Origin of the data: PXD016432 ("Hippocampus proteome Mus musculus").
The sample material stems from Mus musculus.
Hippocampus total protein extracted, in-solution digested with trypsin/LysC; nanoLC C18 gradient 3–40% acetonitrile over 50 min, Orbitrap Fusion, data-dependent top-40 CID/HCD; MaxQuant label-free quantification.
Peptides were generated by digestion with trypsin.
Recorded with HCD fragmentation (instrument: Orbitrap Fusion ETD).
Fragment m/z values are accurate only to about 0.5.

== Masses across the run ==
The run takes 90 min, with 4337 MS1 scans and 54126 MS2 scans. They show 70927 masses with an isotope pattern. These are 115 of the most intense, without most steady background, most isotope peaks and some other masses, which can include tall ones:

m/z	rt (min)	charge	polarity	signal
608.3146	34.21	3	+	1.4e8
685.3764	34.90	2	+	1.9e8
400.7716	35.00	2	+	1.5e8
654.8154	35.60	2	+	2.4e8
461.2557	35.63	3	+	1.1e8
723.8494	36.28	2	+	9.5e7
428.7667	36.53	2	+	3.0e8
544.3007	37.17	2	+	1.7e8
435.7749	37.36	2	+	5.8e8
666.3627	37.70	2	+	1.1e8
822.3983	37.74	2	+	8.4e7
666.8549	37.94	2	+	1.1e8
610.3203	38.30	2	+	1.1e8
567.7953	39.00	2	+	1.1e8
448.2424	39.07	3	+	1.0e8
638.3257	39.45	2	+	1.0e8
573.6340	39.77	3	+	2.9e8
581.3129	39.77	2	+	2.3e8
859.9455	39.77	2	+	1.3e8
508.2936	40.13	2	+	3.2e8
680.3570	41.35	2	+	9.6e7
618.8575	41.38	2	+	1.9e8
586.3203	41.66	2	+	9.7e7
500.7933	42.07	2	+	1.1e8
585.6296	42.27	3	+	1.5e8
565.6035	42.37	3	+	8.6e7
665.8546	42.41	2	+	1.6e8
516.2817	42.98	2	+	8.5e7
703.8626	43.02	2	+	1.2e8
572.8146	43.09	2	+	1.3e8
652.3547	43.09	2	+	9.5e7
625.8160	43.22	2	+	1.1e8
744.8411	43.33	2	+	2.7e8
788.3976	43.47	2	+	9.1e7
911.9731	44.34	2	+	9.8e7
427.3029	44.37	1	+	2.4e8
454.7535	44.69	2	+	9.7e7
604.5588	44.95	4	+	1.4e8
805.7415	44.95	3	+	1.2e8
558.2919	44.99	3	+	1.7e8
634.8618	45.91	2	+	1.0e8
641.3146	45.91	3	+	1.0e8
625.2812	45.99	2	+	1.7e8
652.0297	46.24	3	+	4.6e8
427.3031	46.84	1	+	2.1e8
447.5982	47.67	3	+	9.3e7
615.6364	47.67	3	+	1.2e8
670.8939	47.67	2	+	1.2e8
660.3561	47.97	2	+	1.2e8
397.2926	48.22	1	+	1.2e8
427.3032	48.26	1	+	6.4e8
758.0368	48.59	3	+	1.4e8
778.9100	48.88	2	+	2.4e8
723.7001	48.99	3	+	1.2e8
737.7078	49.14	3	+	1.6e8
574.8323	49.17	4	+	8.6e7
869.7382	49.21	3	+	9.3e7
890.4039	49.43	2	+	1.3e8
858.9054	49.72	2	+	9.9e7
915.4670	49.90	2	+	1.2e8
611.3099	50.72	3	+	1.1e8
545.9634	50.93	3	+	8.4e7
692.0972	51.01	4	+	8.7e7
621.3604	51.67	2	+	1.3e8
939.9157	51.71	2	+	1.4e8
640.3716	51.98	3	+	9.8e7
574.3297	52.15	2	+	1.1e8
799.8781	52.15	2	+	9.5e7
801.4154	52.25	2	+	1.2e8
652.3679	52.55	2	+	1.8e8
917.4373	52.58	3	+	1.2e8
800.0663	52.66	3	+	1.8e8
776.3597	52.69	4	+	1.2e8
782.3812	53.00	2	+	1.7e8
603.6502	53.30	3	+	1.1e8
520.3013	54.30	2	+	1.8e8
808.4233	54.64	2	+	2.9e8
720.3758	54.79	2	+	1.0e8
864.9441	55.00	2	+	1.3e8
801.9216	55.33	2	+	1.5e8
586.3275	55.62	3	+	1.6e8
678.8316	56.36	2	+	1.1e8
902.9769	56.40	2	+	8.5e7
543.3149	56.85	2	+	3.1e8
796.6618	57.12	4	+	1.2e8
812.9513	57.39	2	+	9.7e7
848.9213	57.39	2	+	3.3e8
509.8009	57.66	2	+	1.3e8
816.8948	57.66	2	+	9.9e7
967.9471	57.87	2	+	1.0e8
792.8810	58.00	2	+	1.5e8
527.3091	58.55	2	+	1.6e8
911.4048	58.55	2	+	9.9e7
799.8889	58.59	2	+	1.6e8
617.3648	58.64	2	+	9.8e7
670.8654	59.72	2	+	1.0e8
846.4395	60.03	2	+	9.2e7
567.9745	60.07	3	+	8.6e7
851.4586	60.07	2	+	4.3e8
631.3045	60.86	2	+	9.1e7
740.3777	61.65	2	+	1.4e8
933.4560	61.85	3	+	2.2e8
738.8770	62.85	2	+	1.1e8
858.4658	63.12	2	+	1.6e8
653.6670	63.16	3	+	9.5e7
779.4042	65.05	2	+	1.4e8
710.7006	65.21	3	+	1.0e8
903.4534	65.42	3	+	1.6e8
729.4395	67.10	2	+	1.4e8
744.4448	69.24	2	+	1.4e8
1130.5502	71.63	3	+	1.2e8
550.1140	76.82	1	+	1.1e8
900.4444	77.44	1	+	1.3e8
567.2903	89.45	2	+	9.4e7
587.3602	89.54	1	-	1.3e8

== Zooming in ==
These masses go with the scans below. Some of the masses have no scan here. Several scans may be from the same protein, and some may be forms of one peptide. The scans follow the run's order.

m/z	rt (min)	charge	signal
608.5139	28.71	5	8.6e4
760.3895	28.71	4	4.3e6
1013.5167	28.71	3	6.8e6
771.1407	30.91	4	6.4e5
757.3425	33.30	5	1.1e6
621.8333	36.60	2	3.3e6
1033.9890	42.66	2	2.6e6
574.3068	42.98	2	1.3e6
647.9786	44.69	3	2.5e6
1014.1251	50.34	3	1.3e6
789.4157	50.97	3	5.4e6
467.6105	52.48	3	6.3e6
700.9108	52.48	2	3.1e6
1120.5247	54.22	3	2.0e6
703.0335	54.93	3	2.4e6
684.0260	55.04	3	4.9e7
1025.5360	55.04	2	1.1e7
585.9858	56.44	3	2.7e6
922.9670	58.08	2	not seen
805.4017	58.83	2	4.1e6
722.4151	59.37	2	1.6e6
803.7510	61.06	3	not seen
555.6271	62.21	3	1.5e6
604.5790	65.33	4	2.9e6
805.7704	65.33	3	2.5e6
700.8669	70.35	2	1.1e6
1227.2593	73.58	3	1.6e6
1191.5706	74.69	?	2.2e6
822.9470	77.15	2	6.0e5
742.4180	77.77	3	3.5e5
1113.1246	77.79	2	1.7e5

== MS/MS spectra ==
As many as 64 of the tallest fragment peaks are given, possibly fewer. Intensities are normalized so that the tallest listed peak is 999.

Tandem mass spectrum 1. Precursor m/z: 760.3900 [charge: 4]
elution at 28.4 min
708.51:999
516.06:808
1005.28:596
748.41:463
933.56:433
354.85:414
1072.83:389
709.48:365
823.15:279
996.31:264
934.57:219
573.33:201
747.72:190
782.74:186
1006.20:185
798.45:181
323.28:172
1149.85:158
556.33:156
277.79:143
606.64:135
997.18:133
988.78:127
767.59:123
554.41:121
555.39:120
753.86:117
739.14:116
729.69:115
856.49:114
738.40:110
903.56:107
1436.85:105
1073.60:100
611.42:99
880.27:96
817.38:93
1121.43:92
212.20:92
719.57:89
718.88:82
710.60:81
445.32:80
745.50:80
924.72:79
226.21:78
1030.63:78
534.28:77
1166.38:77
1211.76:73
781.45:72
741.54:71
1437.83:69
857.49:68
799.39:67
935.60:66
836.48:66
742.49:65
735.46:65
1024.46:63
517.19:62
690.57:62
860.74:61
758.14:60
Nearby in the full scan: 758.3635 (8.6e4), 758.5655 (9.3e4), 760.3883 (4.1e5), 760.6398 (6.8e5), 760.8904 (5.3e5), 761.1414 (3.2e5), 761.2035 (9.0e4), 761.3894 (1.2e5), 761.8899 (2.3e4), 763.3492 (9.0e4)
What each peak is: 554.41 y5 | 277.79 y5^2+ | 611.42 y6 +G | 708.51 y7 +P | 354.85 y7^2+ | 836.48 y8 +Q | 933.56 y9 +P | 1030.63 y10 +P | 516.06 y10^2+ | 782.74 y16^2+ | 860.74 y17^2+ +R | 924.72 y18^2+ +Q | 988.78 y19^2+ +Q | 1072.83 y21^2+ +PA | 1121.43 y22^2+ +P | 1149.85 y23^2+ +G | 823.15 y25^3+ +PA | 445.32 b4 | 573.33 b5 +Q | 741.54 b7 +PA | 798.45 b8 +G | 738.40 b14^2+ | 1005.28 b20^2+ | 1166.38 b23^2+ +PPQ | 690.57 y7-H2O | 212.20 b2-H2O | 556.33 b5-NH3 | 781.45 b8-NH3 | 709.48 y7 13C | 799.39 b8 13C | 934.57 y9 13C
Plausible peptides: {"QTSQQPAGPPAQQRPPPQGGPPQPGPGPQR": 0.99}

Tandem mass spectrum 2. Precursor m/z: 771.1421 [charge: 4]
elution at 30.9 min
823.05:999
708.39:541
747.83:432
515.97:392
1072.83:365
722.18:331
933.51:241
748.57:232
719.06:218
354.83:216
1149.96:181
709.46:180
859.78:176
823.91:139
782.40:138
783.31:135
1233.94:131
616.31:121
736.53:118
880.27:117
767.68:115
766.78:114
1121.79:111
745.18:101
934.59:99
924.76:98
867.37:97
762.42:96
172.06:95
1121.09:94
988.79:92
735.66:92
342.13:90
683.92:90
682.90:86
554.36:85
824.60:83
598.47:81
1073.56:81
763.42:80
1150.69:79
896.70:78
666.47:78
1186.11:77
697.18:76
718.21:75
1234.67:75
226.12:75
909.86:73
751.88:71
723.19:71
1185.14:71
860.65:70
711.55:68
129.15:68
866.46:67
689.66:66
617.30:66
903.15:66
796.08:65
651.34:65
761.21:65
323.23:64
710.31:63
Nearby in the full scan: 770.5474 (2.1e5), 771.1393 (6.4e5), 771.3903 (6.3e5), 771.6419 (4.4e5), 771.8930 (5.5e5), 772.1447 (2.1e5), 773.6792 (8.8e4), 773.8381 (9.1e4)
Against scan 1, this peptide measures about 43.01 Da heavier. Shared peaks include scan 1's y10^2+, y16^2+, y18^2+, y19^2+, y21^2+, y22^2+, y23^2+ and y25^3+. Moved by the same mass: that scan's b5 to 616.31.
What each peak is: 554.36 y5 | 708.39 y7 +PG | 354.83 y7^2+ | 933.51 y9 +PQ | 515.97 y10^2+ +P | 782.40 y16^2+ | 924.76 y18^2+ +QR | 988.79 y19^2+ +Q | 1072.83 y21^2+ +PA | 1121.09 y22^2+ +P | 747.83 y22^3+ | 1149.96 y23^2+ +G | 1185.14 y24^2+ +A | 1233.94 y25^2+ +P | 823.05 y25^3+ | 172.06 b1 +(carb)-Q | 616.31 b5 | 1234.67 b12 | 342.13 b3-H2O | 896.70 b17-H2O^2+ | 709.46 y7 13C | 934.59 y9 13C
Plausible peptides: {"(carb)-QTSQQPAGPPAQQRPPPQGGPPQPGPGPQR": 0.70}

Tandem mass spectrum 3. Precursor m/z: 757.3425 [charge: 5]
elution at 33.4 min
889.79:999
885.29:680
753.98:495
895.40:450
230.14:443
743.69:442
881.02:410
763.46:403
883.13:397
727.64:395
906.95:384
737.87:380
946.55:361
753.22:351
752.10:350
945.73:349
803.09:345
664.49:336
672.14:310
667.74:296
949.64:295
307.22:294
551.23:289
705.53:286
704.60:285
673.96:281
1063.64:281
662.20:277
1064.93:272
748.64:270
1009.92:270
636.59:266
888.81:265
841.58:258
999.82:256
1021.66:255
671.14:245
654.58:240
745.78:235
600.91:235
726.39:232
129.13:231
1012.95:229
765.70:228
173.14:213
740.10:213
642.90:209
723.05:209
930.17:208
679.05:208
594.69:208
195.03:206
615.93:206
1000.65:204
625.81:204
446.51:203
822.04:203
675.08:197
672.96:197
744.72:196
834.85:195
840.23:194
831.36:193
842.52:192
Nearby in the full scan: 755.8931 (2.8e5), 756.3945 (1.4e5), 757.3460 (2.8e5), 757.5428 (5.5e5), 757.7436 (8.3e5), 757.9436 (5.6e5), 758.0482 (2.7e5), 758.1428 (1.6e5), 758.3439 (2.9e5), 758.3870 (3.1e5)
What each peak is: 307.22 y2 +C(cam)K | 551.23 y4 +DE | 664.49 y5 +I | 763.46 y6 +V | 949.64 y8 +SV | 1063.64 y9 +N | 600.91 y10^2+ +H | 636.59 y11^2+ +A | 672.14 y12^2+ +A | 883.13 y15^2+ +C(cam)VY | 230.14 b2 +TQ | 1009.92 b17^2+ | 673.96 b17^3+ | 129.13 y1-H2O | 803.09 y14^2+ or y21-H2O^3+ | 945.73 b24^3+ or b16^2+ | 753.98 p-H2O^5+
Plausible peptides: {"TQSIYDDKN(deam)HRESNSNQC(cam)VYAAHNSVVIDEC(cam)K": 0.45, "TQSIYDDKNHRESN(deam)SNQC(cam)VYAAHNSVVIDEC(cam)K": 0.25, "TQSIYDDKNHRESNSN(deam)QC(cam)VYAAHNSVVIDEC(cam)K": 0.10}

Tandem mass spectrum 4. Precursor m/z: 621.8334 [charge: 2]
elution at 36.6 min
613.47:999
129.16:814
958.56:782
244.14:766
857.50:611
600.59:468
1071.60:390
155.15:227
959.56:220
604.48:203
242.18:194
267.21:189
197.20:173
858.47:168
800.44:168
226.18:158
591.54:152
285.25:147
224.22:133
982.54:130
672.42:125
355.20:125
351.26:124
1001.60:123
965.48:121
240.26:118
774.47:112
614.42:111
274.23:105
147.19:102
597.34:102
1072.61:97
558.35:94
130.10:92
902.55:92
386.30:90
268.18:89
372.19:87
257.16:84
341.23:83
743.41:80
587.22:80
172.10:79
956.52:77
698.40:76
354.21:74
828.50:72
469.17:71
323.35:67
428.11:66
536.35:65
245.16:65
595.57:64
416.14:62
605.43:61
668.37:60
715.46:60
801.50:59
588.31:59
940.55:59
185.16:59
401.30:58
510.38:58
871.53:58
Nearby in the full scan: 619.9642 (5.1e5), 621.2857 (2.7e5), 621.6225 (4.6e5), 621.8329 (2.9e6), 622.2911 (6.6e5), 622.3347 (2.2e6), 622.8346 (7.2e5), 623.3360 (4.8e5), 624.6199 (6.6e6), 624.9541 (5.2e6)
What each peak is: 147.19 y1 +K | 244.14 y2 +P | 372.19 y3 +Q | 558.35 y4 +W | 672.42 y5 +N | 743.41 y6 +A | 800.44 y7 +G | 857.50 y8 +G | 958.56 y9 +T | 1071.60 y10 +L | 536.35 y10^2+ | 172.10 b1 +(carb)-K | 285.25 b2 +L | 386.30 b3 +T | 871.53 b8 | 129.16 y1-H2O | 226.18 y2-H2O | 354.21 y3-H2O | 355.20 y3-NH3 | 940.55 y9-H2O | 267.21 b2-H2O | 668.37 b7-NH3 | 982.54 b9-NH3 | 257.16 a2 | 801.50 y7 13C | 858.47 y8 13C | 959.56 y9 13C | 1072.61 y10 13C
Plausible peptides: {"(carb)-KLTGGANWQPK": 0.90}

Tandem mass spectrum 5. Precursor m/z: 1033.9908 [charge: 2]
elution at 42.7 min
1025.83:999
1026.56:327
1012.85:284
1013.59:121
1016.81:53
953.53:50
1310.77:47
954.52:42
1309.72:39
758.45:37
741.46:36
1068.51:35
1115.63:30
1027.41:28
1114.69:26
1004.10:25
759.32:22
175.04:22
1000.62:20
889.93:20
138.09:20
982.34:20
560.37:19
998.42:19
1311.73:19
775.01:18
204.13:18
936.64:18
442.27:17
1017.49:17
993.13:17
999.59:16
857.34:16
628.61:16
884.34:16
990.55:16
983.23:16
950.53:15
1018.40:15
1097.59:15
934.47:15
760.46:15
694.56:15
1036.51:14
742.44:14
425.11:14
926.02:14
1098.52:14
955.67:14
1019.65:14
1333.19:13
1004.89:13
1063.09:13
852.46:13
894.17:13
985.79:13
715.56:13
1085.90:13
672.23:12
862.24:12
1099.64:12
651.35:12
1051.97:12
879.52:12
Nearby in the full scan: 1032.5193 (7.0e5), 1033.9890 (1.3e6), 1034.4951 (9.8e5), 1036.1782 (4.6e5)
What each peak is: 953.53 y8 | 1068.51 y9 +D | 1310.77 y11 +EL | 1114.69 b10 | 1311.73 y11 13C
Plausible peptides: {"ELAQAEDELDEAHNQARK": 0.60}

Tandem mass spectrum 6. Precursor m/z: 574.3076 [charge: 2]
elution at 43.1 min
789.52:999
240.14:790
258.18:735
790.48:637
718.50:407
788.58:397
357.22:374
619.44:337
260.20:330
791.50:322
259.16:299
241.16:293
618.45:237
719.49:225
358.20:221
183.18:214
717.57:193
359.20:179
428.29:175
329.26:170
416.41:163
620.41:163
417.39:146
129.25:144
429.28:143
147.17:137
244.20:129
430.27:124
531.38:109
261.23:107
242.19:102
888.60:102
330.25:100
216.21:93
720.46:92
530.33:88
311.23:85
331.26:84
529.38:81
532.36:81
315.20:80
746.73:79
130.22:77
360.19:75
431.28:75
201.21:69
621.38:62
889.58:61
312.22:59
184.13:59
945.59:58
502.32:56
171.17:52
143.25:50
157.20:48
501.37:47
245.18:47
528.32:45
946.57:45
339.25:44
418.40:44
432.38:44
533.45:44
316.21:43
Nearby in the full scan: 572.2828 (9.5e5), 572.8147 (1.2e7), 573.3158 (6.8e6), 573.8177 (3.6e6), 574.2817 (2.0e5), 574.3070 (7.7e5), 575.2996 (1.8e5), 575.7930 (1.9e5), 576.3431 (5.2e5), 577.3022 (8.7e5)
What each peak is: 147.17 y1 +K | 260.20 y2 +L | 619.44 y5 +M(ox)PD | 201.21 b2 +IS | 258.18 b3 +G | 315.20 b4 +G | 428.29 b5 +I | 529.38 b6 +T | 888.60 b9 +M(ox)PD | 129.25 y1-H2O | 183.18 b2-H2O | 240.14 b3-H2O | 501.37 a6 | 620.41 y5 13C | 889.58 b9 13C
Plausible peptides: {"ISGGITM(ox)PDLK": 0.95}

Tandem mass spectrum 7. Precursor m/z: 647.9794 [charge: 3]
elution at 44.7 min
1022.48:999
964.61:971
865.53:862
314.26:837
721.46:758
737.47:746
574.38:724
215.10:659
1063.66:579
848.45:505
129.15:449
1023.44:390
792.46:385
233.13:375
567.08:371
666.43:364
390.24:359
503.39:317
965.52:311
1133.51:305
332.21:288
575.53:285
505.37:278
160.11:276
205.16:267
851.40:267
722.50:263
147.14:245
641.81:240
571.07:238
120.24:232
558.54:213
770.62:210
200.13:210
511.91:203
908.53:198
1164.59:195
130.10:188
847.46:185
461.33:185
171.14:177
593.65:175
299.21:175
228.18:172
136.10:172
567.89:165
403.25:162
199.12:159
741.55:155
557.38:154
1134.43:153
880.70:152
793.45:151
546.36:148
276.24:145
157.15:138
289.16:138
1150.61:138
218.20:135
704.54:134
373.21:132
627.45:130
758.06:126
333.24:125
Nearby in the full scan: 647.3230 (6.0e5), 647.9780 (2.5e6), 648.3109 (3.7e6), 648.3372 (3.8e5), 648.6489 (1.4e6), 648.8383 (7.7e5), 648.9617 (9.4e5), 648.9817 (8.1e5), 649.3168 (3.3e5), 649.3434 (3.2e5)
What each peak is: 964.61 y10 | 1150.61 y12 +VS | 721.46 b7 | 567.08 b12^2+ | 157.15 y1-H2O | 792.46 b8 or b17^2+ | 722.50 b7 13C | 965.52 y10 13C
Plausible peptides: {"DGHPC(cam)PGAVSPGPSGLPPSR": 0.50}

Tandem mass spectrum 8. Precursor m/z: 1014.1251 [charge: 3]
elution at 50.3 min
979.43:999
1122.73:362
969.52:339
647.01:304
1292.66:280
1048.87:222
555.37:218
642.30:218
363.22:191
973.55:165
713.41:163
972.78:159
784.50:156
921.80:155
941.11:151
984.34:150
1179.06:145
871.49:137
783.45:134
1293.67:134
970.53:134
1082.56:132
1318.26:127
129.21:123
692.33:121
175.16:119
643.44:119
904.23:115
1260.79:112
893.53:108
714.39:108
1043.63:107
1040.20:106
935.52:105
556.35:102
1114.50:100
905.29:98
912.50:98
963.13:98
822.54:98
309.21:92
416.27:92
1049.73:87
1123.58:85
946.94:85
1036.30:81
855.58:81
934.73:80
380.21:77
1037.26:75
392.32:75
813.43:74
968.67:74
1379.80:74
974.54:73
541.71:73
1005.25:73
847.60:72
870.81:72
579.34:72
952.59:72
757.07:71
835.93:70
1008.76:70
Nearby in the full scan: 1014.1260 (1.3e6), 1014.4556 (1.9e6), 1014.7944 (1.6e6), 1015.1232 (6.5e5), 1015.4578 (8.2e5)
What each peak is: 175.16 y1 +R | 783.45 y6 | 392.32 y6^2+ | 912.50 y7 +E | 969.52 y8 +G | 1082.56 y9 +I | 541.71 y9^2+ | 1292.66 y11 +PL | 647.01 y11^2+ | 835.93 y14^2+ +C(cam)SM | 893.53 y15^2+ +D | 416.27 b4 | 579.34 b5 +Y | 692.33 b6 +I | 757.07 b12-H2O^2+ | 970.53 y8 13C | 1293.67 y11 13C
Plausible peptides: {"DGKDYIFEVM(cam)DC(cam)SMPLIGEHQVEDR": 0.45, "DGKDYIFEVMD(cam)C(cam)SMPLIGEHQVEDR": 0.15, "DGKDYIFEVMDC(cam)SM(cam)PLIGEHQVEDR": 0.15}

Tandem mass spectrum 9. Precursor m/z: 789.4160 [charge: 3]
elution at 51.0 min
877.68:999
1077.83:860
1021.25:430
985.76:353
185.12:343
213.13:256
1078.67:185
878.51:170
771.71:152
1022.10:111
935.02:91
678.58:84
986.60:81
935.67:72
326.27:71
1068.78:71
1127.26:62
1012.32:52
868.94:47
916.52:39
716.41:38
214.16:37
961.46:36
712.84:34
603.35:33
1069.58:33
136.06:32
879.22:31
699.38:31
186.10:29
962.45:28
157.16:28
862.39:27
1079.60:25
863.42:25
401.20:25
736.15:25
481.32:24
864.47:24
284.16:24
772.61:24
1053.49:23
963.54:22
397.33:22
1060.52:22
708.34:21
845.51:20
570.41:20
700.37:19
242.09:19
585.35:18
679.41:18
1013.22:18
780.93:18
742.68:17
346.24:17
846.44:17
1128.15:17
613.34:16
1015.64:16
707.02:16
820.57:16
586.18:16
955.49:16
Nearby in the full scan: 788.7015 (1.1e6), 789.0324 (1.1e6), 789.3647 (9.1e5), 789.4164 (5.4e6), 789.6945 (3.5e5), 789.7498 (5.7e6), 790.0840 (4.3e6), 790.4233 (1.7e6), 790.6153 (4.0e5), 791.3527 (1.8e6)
What each peak is: 346.24 y3 +NGR | 603.35 y5 +QE | 716.41 y6 +L | 845.51 y7 +E | 916.52 y8 +A | 678.58 y12^2+ | 736.15 y13^2+ +D | 771.71 y14^2+ +A | 877.68 y16^2+ +PD | 935.02 y17^2+ +D | 985.76 y18^2+ +T | 1021.25 y19^2+ +A | 1077.83 y20^2+ +L | 1127.26 y21^2+ +V | 213.13 b2 +IV | 326.27 b3 +L | 397.33 b4 +A | 613.34 b6 +TD | 157.16 y1-H2O | 699.38 y6-NH3 | 185.12 a2
Plausible peptides: {"IVLATDPDADRLAVAELQENGR": 0.99}

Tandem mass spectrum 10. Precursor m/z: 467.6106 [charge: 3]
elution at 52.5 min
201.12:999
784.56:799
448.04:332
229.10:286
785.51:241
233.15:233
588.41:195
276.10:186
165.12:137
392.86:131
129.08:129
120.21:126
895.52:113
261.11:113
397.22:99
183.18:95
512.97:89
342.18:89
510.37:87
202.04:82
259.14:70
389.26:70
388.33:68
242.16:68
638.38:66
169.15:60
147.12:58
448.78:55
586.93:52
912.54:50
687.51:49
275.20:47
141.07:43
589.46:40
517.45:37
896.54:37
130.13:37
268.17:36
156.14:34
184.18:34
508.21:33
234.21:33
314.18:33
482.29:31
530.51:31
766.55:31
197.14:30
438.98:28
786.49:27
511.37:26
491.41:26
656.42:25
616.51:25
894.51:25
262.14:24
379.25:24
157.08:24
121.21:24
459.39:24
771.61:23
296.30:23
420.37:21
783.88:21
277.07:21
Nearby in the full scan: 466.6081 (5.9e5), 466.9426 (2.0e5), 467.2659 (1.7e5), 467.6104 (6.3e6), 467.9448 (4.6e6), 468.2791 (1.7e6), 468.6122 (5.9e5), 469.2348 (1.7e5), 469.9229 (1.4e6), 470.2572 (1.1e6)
What each peak is: 147.12 y1 +K | 275.20 y2 +K | 388.33 y3 +L | 517.45 y4 +E | 588.41 y5 +A | 687.51 y6 +V | 784.56 y7 +P | 392.86 y7^2+ | 912.54 y8 +Q | 530.51 y9^2+ +F | 586.93 y10^2+ +L | 229.10 b2 +DL | 342.18 b3 +L | 129.08 y1-H2O | 766.55 y7-H2O | 895.52 y8-NH3 | 448.04 y8-H2O^2+ | 201.12 a2 | 120.21 imm F | 589.46 y5 13C | 785.51 y7 13C | 896.54 y8-NH3 13C
Plausible peptides: {"DLLFQPVAELKK": 0.99}

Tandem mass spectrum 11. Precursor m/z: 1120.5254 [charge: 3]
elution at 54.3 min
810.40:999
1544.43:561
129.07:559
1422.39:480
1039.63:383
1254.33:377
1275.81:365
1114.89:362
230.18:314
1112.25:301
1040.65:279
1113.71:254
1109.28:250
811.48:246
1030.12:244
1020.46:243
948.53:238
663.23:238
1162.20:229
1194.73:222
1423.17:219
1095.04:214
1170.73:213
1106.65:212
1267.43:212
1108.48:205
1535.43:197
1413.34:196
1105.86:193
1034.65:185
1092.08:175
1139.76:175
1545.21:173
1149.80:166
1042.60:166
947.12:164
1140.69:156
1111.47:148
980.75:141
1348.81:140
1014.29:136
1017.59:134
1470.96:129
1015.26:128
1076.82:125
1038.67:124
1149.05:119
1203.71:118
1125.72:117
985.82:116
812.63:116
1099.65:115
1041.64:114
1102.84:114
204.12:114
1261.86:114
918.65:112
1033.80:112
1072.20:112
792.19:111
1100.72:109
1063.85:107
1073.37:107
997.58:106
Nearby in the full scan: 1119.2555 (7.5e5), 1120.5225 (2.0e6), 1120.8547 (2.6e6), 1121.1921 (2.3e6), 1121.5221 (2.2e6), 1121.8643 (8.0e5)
What each peak is: nothing assigned
Plausible peptides: unknown

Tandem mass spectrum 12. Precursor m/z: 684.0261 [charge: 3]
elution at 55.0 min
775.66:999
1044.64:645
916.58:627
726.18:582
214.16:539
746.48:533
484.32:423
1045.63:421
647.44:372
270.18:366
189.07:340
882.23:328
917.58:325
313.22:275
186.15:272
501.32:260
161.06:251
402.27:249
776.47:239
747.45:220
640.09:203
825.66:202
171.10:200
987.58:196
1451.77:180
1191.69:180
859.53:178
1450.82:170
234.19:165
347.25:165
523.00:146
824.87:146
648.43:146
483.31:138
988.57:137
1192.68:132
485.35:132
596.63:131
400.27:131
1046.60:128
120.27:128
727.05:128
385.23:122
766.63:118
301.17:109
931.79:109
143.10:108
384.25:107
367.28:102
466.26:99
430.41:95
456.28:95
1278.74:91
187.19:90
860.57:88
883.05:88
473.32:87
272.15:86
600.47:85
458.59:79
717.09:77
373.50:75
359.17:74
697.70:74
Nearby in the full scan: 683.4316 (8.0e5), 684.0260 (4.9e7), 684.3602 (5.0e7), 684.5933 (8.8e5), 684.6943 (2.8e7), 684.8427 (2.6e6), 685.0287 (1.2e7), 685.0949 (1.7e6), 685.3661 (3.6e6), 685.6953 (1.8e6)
What each peak is: 234.19 y2 +SK | 347.25 y3 +L | 484.32 y4 +H | 647.44 y5 +Y | 746.48 y6 +V | 859.53 y7 +I | 916.58 y8 +G | 987.58 y9 +A | 1044.64 y10 +G | 523.00 y10^2+ | 1278.74 y12 +SF | 640.09 y12^2+ | 697.70 y13^2+ +D | 1450.82 y14 +G | 726.18 y14^2+ | 775.66 y15^2+ +V | 824.87 y16^2+ +V | 882.23 y17^2+ +N | 931.79 y18^2+ +V | 189.07 b2 +TS | 402.27 b4 +VN | 501.32 b5 +V | 600.47 b6 +V | 466.26 y4-H2O | 717.09 y14-H2O^2+ | 766.63 y15-H2O^2+ | 171.10 b2-H2O | 270.18 b3-H2O | 384.25 b4-H2O | 385.23 b4-NH3 | 483.31 b5-H2O | 161.06 a2 | 473.32 a5 | 430.41 y7^2+ or b9^2+ | 596.63 y11^2+ or b13^2+ | 1191.69 y11 or b13 | 120.27 imm F | 485.35 y4 13C | 648.43 y5 13C | 747.45 y6 13C | 860.57 y7 13C | 917.58 y8 13C | 1045.63 y10 13C | 1451.77 y14 13C
Plausible peptides: {"TSVNVVGDSFGAGIVYHLSK": 0.99}

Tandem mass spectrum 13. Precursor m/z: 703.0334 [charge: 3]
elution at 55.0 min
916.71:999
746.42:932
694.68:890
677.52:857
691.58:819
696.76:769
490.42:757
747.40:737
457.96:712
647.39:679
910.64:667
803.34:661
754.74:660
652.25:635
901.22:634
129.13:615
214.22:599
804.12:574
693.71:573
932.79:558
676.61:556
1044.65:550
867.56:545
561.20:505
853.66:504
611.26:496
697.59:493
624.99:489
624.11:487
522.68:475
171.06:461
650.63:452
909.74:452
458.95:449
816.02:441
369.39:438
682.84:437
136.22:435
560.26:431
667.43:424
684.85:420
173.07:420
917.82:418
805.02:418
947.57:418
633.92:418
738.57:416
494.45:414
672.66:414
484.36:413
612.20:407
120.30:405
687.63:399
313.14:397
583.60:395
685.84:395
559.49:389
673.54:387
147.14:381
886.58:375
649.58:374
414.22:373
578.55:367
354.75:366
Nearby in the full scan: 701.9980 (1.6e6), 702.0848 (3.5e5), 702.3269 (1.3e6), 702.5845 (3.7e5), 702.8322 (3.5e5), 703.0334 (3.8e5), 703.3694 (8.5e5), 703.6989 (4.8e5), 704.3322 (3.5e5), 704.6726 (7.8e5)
What each peak is: 147.14 y1 +K | 484.36 y4 +HLS | 647.39 y5 +Y | 746.42 y6 +V | 916.71 y8 +GI | 1044.65 y10 +GA | 754.74 y14^2+ | 853.66 y16^2+ +VV | 910.64 y17^2+ +N | 561.20 b11^2+ | 624.99 b13^2+ +AG | 120.30 imm F | 136.22 imm Y | 917.82 y8 13C
Plausible peptides: {"TSVNVVGD(cam)SFGAGIVYHLSK": 0.45, "(cam)-TSVNVVGDSFGAGIVYHLSK": 0.25}

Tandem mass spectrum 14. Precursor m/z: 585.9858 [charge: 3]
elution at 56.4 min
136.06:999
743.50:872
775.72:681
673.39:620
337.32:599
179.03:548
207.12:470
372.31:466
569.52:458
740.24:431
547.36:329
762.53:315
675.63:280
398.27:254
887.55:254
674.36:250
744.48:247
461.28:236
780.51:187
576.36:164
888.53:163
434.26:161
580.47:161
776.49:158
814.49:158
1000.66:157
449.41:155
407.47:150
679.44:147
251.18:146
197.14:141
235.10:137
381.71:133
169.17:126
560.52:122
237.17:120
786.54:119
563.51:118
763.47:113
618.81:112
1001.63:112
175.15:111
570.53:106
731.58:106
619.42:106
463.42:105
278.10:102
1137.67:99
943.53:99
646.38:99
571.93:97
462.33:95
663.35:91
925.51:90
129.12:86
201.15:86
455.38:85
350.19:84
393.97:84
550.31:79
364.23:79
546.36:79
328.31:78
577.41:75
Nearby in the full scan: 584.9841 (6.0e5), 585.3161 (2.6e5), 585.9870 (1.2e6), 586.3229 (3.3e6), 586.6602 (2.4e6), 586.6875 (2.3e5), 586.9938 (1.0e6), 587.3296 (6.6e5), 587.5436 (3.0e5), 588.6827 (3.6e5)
What each peak is: 175.15 y1 +R | 461.28 y4 +GTK | 576.36 y5 +D | 673.39 y6 +P | 337.32 y6^2+ | 786.54 y7 +L | 393.97 y7^2+ | 887.55 y8 +T | 1000.66 y9 +L | 1137.67 y10 +H | 569.52 y10^2+ | 618.81 y11^2+ +V | 675.63 y12^2+ +I | 740.24 y13^2+ +E | 775.72 y14^2+ +A | 207.12 b1 +(carb)-Y | 278.10 b2 +A | 560.52 y10-H2O^2+ | 179.03 a1 | 136.06 imm Y | 462.33 y4 13C | 577.41 y5 13C | 674.36 y6 13C | 888.53 y8 13C | 1001.63 y9 13C
Plausible peptides: {"(carb)-YAEIVHLTLPDGTKR": 0.90}

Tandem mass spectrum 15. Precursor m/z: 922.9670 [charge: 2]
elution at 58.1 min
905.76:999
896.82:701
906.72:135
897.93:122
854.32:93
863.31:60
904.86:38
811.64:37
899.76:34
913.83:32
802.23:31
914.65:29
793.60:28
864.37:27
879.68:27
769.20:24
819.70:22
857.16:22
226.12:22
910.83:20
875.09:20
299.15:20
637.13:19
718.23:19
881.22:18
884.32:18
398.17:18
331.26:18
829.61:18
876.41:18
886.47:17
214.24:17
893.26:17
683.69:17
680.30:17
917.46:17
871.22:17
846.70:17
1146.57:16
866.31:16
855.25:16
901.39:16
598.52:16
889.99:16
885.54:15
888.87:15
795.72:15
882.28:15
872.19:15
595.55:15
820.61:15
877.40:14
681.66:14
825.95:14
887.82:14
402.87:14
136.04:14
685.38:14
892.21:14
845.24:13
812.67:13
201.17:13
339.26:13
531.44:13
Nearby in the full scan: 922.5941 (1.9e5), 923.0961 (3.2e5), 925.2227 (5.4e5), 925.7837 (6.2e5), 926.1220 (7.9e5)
What each peak is: 793.60 y17-H2O^2+ | 913.83 p-H2O^2+
Plausible peptides: {"(cam)-AIGVLTSGGDAQGMNAAVR": 0.40}

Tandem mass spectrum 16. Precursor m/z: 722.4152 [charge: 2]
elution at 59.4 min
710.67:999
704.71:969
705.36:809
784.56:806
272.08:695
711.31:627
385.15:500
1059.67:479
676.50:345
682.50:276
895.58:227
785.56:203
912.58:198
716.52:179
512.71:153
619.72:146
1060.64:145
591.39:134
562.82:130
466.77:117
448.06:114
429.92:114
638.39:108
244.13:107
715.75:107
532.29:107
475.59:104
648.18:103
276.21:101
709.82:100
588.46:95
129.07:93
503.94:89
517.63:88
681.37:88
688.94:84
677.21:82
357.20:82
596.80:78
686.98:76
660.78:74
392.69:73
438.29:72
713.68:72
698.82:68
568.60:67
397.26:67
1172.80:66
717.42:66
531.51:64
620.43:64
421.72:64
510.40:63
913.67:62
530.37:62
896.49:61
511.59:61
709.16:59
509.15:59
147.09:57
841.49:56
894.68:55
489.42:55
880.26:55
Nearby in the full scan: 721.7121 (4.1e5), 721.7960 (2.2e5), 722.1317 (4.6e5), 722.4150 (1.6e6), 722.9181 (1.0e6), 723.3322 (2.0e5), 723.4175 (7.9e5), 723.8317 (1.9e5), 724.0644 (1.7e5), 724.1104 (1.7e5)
Against scan 10, the neutral mass is about 43.01 Da heavier. The peaks in common include that scan's y1, y5, y7, y7^2+, y8 and y9^2+. Shifted by that mass: that scan's b2 to 272.08, b3 to 385.15.
What each peak is: 147.09 y1 +K | 588.46 y5 | 784.56 y7 +PV | 392.69 y7^2+ | 912.58 y8 +Q | 1059.67 y9 +F | 530.37 y9^2+ | 1172.80 y10 +L | 272.08 b2 +(carb)-DL | 385.15 b3 +L | 532.29 b4 +F | 129.07 y1-H2O | 894.68 y8-H2O | 895.58 y8-NH3 | 244.13 a2 | 357.20 a3 | 785.56 y7 13C | 896.49 y8-NH3 13C | 913.67 y8 13C | 1060.64 y9 13C
Plausible peptides: {"(carb)-DLLFQPVAELKK": 0.70}

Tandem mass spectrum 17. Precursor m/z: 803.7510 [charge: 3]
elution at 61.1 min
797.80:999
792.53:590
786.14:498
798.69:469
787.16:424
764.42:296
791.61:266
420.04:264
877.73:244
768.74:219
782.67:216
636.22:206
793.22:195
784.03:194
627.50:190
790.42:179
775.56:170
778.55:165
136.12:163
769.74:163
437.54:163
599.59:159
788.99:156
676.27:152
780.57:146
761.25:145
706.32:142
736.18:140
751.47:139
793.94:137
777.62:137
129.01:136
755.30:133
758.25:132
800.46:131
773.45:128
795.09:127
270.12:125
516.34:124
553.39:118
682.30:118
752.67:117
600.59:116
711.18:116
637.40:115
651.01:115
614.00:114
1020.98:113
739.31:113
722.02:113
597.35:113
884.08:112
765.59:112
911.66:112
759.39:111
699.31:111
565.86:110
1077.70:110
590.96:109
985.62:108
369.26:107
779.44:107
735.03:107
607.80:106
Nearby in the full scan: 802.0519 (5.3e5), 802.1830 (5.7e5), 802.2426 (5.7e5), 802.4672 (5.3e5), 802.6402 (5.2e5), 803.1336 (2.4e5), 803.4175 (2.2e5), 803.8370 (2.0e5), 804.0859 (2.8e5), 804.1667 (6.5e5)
What each peak is: nothing assigned
Plausible peptides: none found

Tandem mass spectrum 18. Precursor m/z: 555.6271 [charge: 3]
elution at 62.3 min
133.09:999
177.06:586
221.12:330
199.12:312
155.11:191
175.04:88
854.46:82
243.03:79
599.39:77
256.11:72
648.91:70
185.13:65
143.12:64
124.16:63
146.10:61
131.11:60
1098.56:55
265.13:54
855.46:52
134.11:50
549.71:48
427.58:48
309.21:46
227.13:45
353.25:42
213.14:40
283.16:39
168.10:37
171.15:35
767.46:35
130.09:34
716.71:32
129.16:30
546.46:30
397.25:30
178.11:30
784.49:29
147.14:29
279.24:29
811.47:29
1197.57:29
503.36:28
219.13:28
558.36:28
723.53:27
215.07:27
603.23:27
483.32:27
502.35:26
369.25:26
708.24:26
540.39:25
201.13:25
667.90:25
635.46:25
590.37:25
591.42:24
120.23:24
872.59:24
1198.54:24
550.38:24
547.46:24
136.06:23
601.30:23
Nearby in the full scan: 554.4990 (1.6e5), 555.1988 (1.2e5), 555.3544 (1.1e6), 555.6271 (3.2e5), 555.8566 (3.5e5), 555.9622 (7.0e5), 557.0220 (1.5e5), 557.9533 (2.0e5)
What each peak is: 854.46 y7 | 1098.56 y9 +DE | 1197.57 y10 +V | 599.39 y10^2+ | 648.91 y11^2+ +V | 143.12 b1 +(carb)-V | 256.11 b2 +L | 369.25 b3 +L | 811.47 b7 | 201.13 y2-NH3 | 855.46 y7 13C | 1198.54 y10 13C
Plausible peptides: {"(carb)-VLLVVDEPHTDWAK": 0.40}

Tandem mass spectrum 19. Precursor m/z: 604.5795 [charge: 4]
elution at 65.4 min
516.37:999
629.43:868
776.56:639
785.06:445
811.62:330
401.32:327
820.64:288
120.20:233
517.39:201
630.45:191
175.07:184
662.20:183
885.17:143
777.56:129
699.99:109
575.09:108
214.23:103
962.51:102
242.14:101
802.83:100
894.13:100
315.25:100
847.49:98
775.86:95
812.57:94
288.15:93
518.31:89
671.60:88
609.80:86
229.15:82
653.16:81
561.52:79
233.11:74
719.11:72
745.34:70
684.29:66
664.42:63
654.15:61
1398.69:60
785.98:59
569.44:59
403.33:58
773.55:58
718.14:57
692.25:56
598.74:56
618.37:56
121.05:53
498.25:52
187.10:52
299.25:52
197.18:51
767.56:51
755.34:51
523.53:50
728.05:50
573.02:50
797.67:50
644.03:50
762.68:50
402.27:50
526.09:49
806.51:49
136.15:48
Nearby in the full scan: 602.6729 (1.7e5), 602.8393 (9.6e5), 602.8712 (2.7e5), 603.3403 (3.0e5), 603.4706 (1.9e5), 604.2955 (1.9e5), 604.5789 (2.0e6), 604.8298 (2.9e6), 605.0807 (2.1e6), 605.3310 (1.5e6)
What each peak is: 175.07 y1 +R | 288.15 y2 +I | 401.32 y3 +L | 516.37 y4 +D | 629.43 y5 +L | 315.25 y5^2+ | 776.56 y6 +F | 847.49 y7 +A | 962.51 y8 +D | 242.14 b2 +QL | 299.25 b3 +G | 785.06 b15^2+ | 820.64 b16^2+ +A | 894.13 b17^2+ +F | 498.25 y4-H2O | 806.51 b8-NH3 | 575.09 b11-H2O^2+ | 618.37 b12-H2O^2+ | 775.86 b15-H2O^2+ | 811.62 b16-H2O^2+ | 885.17 b17-H2O^2+ | 214.23 a2 | 120.20 imm F | 402.27 y3 13C | 517.39 y4 13C | 630.45 y5 13C | 777.56 y6 13C
Plausible peptides: {"QLGPGKKNDEVSSLDAFLDLIR": 0.99}

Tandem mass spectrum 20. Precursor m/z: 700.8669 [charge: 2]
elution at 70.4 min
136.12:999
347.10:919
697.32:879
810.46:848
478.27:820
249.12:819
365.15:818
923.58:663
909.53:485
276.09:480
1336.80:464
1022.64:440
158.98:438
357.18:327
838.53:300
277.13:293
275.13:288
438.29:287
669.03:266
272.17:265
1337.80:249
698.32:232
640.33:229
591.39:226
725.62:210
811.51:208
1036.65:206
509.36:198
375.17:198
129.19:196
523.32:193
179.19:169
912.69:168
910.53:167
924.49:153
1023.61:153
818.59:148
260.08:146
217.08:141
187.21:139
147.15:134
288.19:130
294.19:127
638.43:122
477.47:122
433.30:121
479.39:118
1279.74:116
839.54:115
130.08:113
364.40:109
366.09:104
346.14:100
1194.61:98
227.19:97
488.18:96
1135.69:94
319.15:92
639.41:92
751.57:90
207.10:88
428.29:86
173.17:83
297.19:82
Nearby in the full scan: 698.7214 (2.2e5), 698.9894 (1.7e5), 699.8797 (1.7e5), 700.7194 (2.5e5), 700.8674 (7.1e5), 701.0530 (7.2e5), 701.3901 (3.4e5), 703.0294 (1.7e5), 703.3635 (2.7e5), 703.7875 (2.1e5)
What each peak is: 147.15 y1 +K | 275.13 y3 +GA | 438.29 y4 +Y | 509.36 y5 +A | 640.33 y6 +M | 697.32 y7 +G | 810.46 y8 +I | 923.58 y9 +I | 1036.65 y10 +L | 1194.61 y12 +SA | 207.10 b1 +(carb)-Y | 294.19 b2 +S | 365.15 b3 +A | 478.27 b4 +L | 591.39 b5 +I | 276.09 b2-H2O | 347.10 b3-H2O | 179.19 a1 | 136.12 imm Y | 366.09 b3 13C | 479.39 b4 13C | 698.32 y7 13C | 811.51 y8 13C | 924.49 y9 13C
Plausible peptides: {"(carb)-YSALIIGMAYGAK": 0.90}

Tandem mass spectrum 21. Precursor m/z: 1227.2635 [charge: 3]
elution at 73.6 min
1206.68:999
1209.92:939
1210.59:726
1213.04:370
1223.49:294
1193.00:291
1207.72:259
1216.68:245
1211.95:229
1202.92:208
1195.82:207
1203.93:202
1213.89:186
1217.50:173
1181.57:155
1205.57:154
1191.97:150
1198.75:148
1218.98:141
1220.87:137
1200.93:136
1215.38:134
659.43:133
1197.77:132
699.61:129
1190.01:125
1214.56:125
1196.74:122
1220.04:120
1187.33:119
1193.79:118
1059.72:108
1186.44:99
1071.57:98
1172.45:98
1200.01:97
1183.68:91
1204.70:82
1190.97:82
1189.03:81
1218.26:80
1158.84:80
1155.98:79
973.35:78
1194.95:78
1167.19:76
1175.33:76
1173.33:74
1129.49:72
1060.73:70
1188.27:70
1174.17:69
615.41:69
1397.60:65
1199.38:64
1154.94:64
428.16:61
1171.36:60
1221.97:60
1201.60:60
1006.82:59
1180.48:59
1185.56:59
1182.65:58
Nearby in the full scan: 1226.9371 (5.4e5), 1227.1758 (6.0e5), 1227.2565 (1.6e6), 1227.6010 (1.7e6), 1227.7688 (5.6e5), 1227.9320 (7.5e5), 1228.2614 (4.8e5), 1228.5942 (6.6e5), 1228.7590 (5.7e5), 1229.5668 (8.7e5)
What each peak is: nothing assigned
Plausible peptides: unassigned

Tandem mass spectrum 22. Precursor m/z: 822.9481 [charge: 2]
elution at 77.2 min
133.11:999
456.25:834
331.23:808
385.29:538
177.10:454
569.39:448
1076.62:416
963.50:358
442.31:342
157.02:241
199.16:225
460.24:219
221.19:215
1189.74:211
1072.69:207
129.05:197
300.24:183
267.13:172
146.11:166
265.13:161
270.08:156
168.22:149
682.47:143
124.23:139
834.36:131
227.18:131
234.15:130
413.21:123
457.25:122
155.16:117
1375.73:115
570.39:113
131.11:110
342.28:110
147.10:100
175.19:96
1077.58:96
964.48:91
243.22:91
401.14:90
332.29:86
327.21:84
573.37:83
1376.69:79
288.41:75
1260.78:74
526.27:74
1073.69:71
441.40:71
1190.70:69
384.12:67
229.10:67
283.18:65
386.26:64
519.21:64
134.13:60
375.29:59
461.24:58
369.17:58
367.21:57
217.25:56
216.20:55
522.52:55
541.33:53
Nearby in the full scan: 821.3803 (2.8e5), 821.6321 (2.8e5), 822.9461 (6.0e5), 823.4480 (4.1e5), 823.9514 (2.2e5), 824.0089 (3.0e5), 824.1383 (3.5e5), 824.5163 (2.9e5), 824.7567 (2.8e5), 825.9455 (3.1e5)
What each peak is: 147.10 y1 +K | 234.15 y2 +S | 331.23 y3 +P | 460.24 y4 +E | 573.37 y5 +L | 834.36 y7 +NF | 963.50 y8 +E | 1076.62 y9 +I | 1189.74 y10 +L | 1260.78 y11 +A | 1375.73 y12 +D | 157.02 b1 +(carb)-L | 270.08 b2 +I | 385.29 b3 +D | 456.25 b4 +A | 569.39 b5 +L | 682.47 b6 +I | 1072.69 b9 +ENF | 216.20 y2-H2O | 217.25 y2-NH3 | 442.31 y4-H2O | 367.21 b3-H2O | 541.33 a5 | 129.05 a1 or y1-H2O | 386.26 b3 13C | 457.25 b4 13C | 461.24 y4 13C | 570.39 b5 13C | 964.48 y8 13C | 1073.69 b9 13C | 1077.58 y9 13C | 1190.70 y10 13C | 1376.69 y12 13C
Plausible peptides: {"(carb)-LIDALIENFLEPSK": 0.90}

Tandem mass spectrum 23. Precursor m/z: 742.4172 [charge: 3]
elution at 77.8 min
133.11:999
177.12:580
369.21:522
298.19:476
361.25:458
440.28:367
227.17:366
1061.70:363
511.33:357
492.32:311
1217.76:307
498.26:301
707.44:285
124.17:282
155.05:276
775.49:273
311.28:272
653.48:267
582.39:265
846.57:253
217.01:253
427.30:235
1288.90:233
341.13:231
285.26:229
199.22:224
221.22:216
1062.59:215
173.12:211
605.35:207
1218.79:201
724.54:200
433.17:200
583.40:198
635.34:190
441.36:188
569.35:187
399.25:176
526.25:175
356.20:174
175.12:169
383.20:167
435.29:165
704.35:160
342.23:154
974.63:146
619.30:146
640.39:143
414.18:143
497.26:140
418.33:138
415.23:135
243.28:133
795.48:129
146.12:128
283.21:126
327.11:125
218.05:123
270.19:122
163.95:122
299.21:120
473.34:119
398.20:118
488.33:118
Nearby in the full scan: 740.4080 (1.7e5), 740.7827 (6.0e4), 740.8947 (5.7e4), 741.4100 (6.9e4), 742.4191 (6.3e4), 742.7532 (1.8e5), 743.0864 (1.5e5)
What each peak is: 175.12 y1 +R | 435.29 y3 +FL | 492.32 y4 +G | 605.35 y5 +L | 704.35 y6 +V | 775.49 y7 +A | 846.57 y8 +A | 974.63 y9 +Q | 1061.70 y10 +S | 1217.76 y12 +GV | 1288.90 y13 +A | 227.17 b2 +(ac)-AL | 298.19 b3 +A | 369.21 b4 +A | 440.28 b5 +A | 511.33 b6 +A | 582.39 b7 +A | 653.48 b8 +A | 724.54 b9 +A | 795.48 b10 +A | 635.34 b8-H2O | 199.22 a2 | 270.19 a3 or y2-H2O | 1062.59 y10 13C | 1218.79 y12 13C
Plausible peptides: {"(ac)-ALAAAAAAAAAAAGVSQAAVLGFLR": 0.99}

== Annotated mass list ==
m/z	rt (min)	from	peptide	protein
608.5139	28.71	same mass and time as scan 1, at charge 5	QTSQQPAGPPAQQRPPPQGGPPQPGPGPQR	Syn1
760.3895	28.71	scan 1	QTSQQPAGPPAQQRPPPQGGPPQPGPGPQR	Syn1
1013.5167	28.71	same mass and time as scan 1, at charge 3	QTSQQPAGPPAQQRPPPQGGPPQPGPGPQR	Syn1
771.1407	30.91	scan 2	(carb)-QTSQQPAGPPAQQRPPPQGGPPQPGPGPQR (uncertain)	Syn1, if the peptide is right
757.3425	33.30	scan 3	TQSIYDDKN(deam)HRESNSNQC(cam)VYAAHNSVVIDEC(cam)K (site uncertain)	Slc1a2
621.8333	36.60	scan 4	(carb)-KLTGGANWQPK	Snap91
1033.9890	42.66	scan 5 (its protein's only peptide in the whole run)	ELAQAEDELDEAHNQARK (uncertain)	Ccdc102a, if the peptide is right (rests on one peptide)
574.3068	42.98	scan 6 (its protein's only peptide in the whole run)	ISGGITM(ox)PDLK	RNA-directed DNA polymerase (Q9QYM3) (rests on one peptide)
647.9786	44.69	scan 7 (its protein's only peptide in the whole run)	DGHPC(cam)PGAVSPGPSGLPPSR (uncertain)	Ubr2, if the peptide is right (rests on one peptide)
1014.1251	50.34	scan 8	DGKDYIFEVM(cam)DC(cam)SMPLIGEHQVEDR (only a guess)	Syn2, if the peptide is right
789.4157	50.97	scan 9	IVLATDPDADRLAVAELQENGR	Pgm2l1
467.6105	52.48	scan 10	DLLFQPVAELKK	Pfkp
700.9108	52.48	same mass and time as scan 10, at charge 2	DLLFQPVAELKK	Pfkp
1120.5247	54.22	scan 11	not assigned	-
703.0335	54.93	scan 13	TSVNVVGD(cam)SFGAGIVYHLSK (only a guess)	Slc1a2, if the peptide is right
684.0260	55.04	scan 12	TSVNVVGDSFGAGIVYHLSK	Slc1a2
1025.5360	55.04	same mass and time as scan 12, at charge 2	TSVNVVGDSFGAGIVYHLSK	Slc1a2
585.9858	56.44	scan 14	(carb)-YAEIVHLTLPDGTKR	Atp6v1b2
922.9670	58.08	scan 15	(cam)-AIGVLTSGGDAQGMNAAVR (only a guess)	Pfkp (or a close relative), if the peptide is right
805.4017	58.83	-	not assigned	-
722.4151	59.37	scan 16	(carb)-DLLFQPVAELKK (uncertain)	Pfkp, if the peptide is right
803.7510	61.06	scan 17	not assigned	-
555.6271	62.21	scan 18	(carb)-VLLVVDEPHTDWAK (only a guess)	Syn2, if the peptide is right
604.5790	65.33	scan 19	QLGPGKKNDEVSSLDAFLDLIR	Slc1a2
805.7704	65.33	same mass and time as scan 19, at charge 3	QLGPGKKNDEVSSLDAFLDLIR	Slc1a2
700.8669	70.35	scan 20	(carb)-YSALIIGMAYGAK	Atp5me
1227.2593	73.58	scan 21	not assigned	-
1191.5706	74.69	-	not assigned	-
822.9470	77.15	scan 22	(carb)-LIDALIENFLEPSK	Pgm2l1
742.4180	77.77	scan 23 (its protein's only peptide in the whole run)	(ac)-ALAAAAAAAAAAAGVSQAAVLGFLR	Sowaha (rests on one peptide)
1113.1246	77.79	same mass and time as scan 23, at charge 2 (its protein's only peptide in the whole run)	(ac)-ALAAAAAAAAAAAGVSQAAVLGFLR	Sowaha (rests on one peptide)

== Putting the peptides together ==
- Scans 3, 12 and 19: 3 peptides of Excitatory amino acid transporter 2 (Slc1a2, P43006). These scans cover residues 152-173, 478-497 and 518-549 of its 572 residues. Scan 13 may belong here too.
- Scans 9 and 22: 2 peptides of Glucose 1,6-bisphosphate synthase (Pgm2l1, Q8CAA7). These scans cover residues 327-348 and 600-613 of its 621 residues.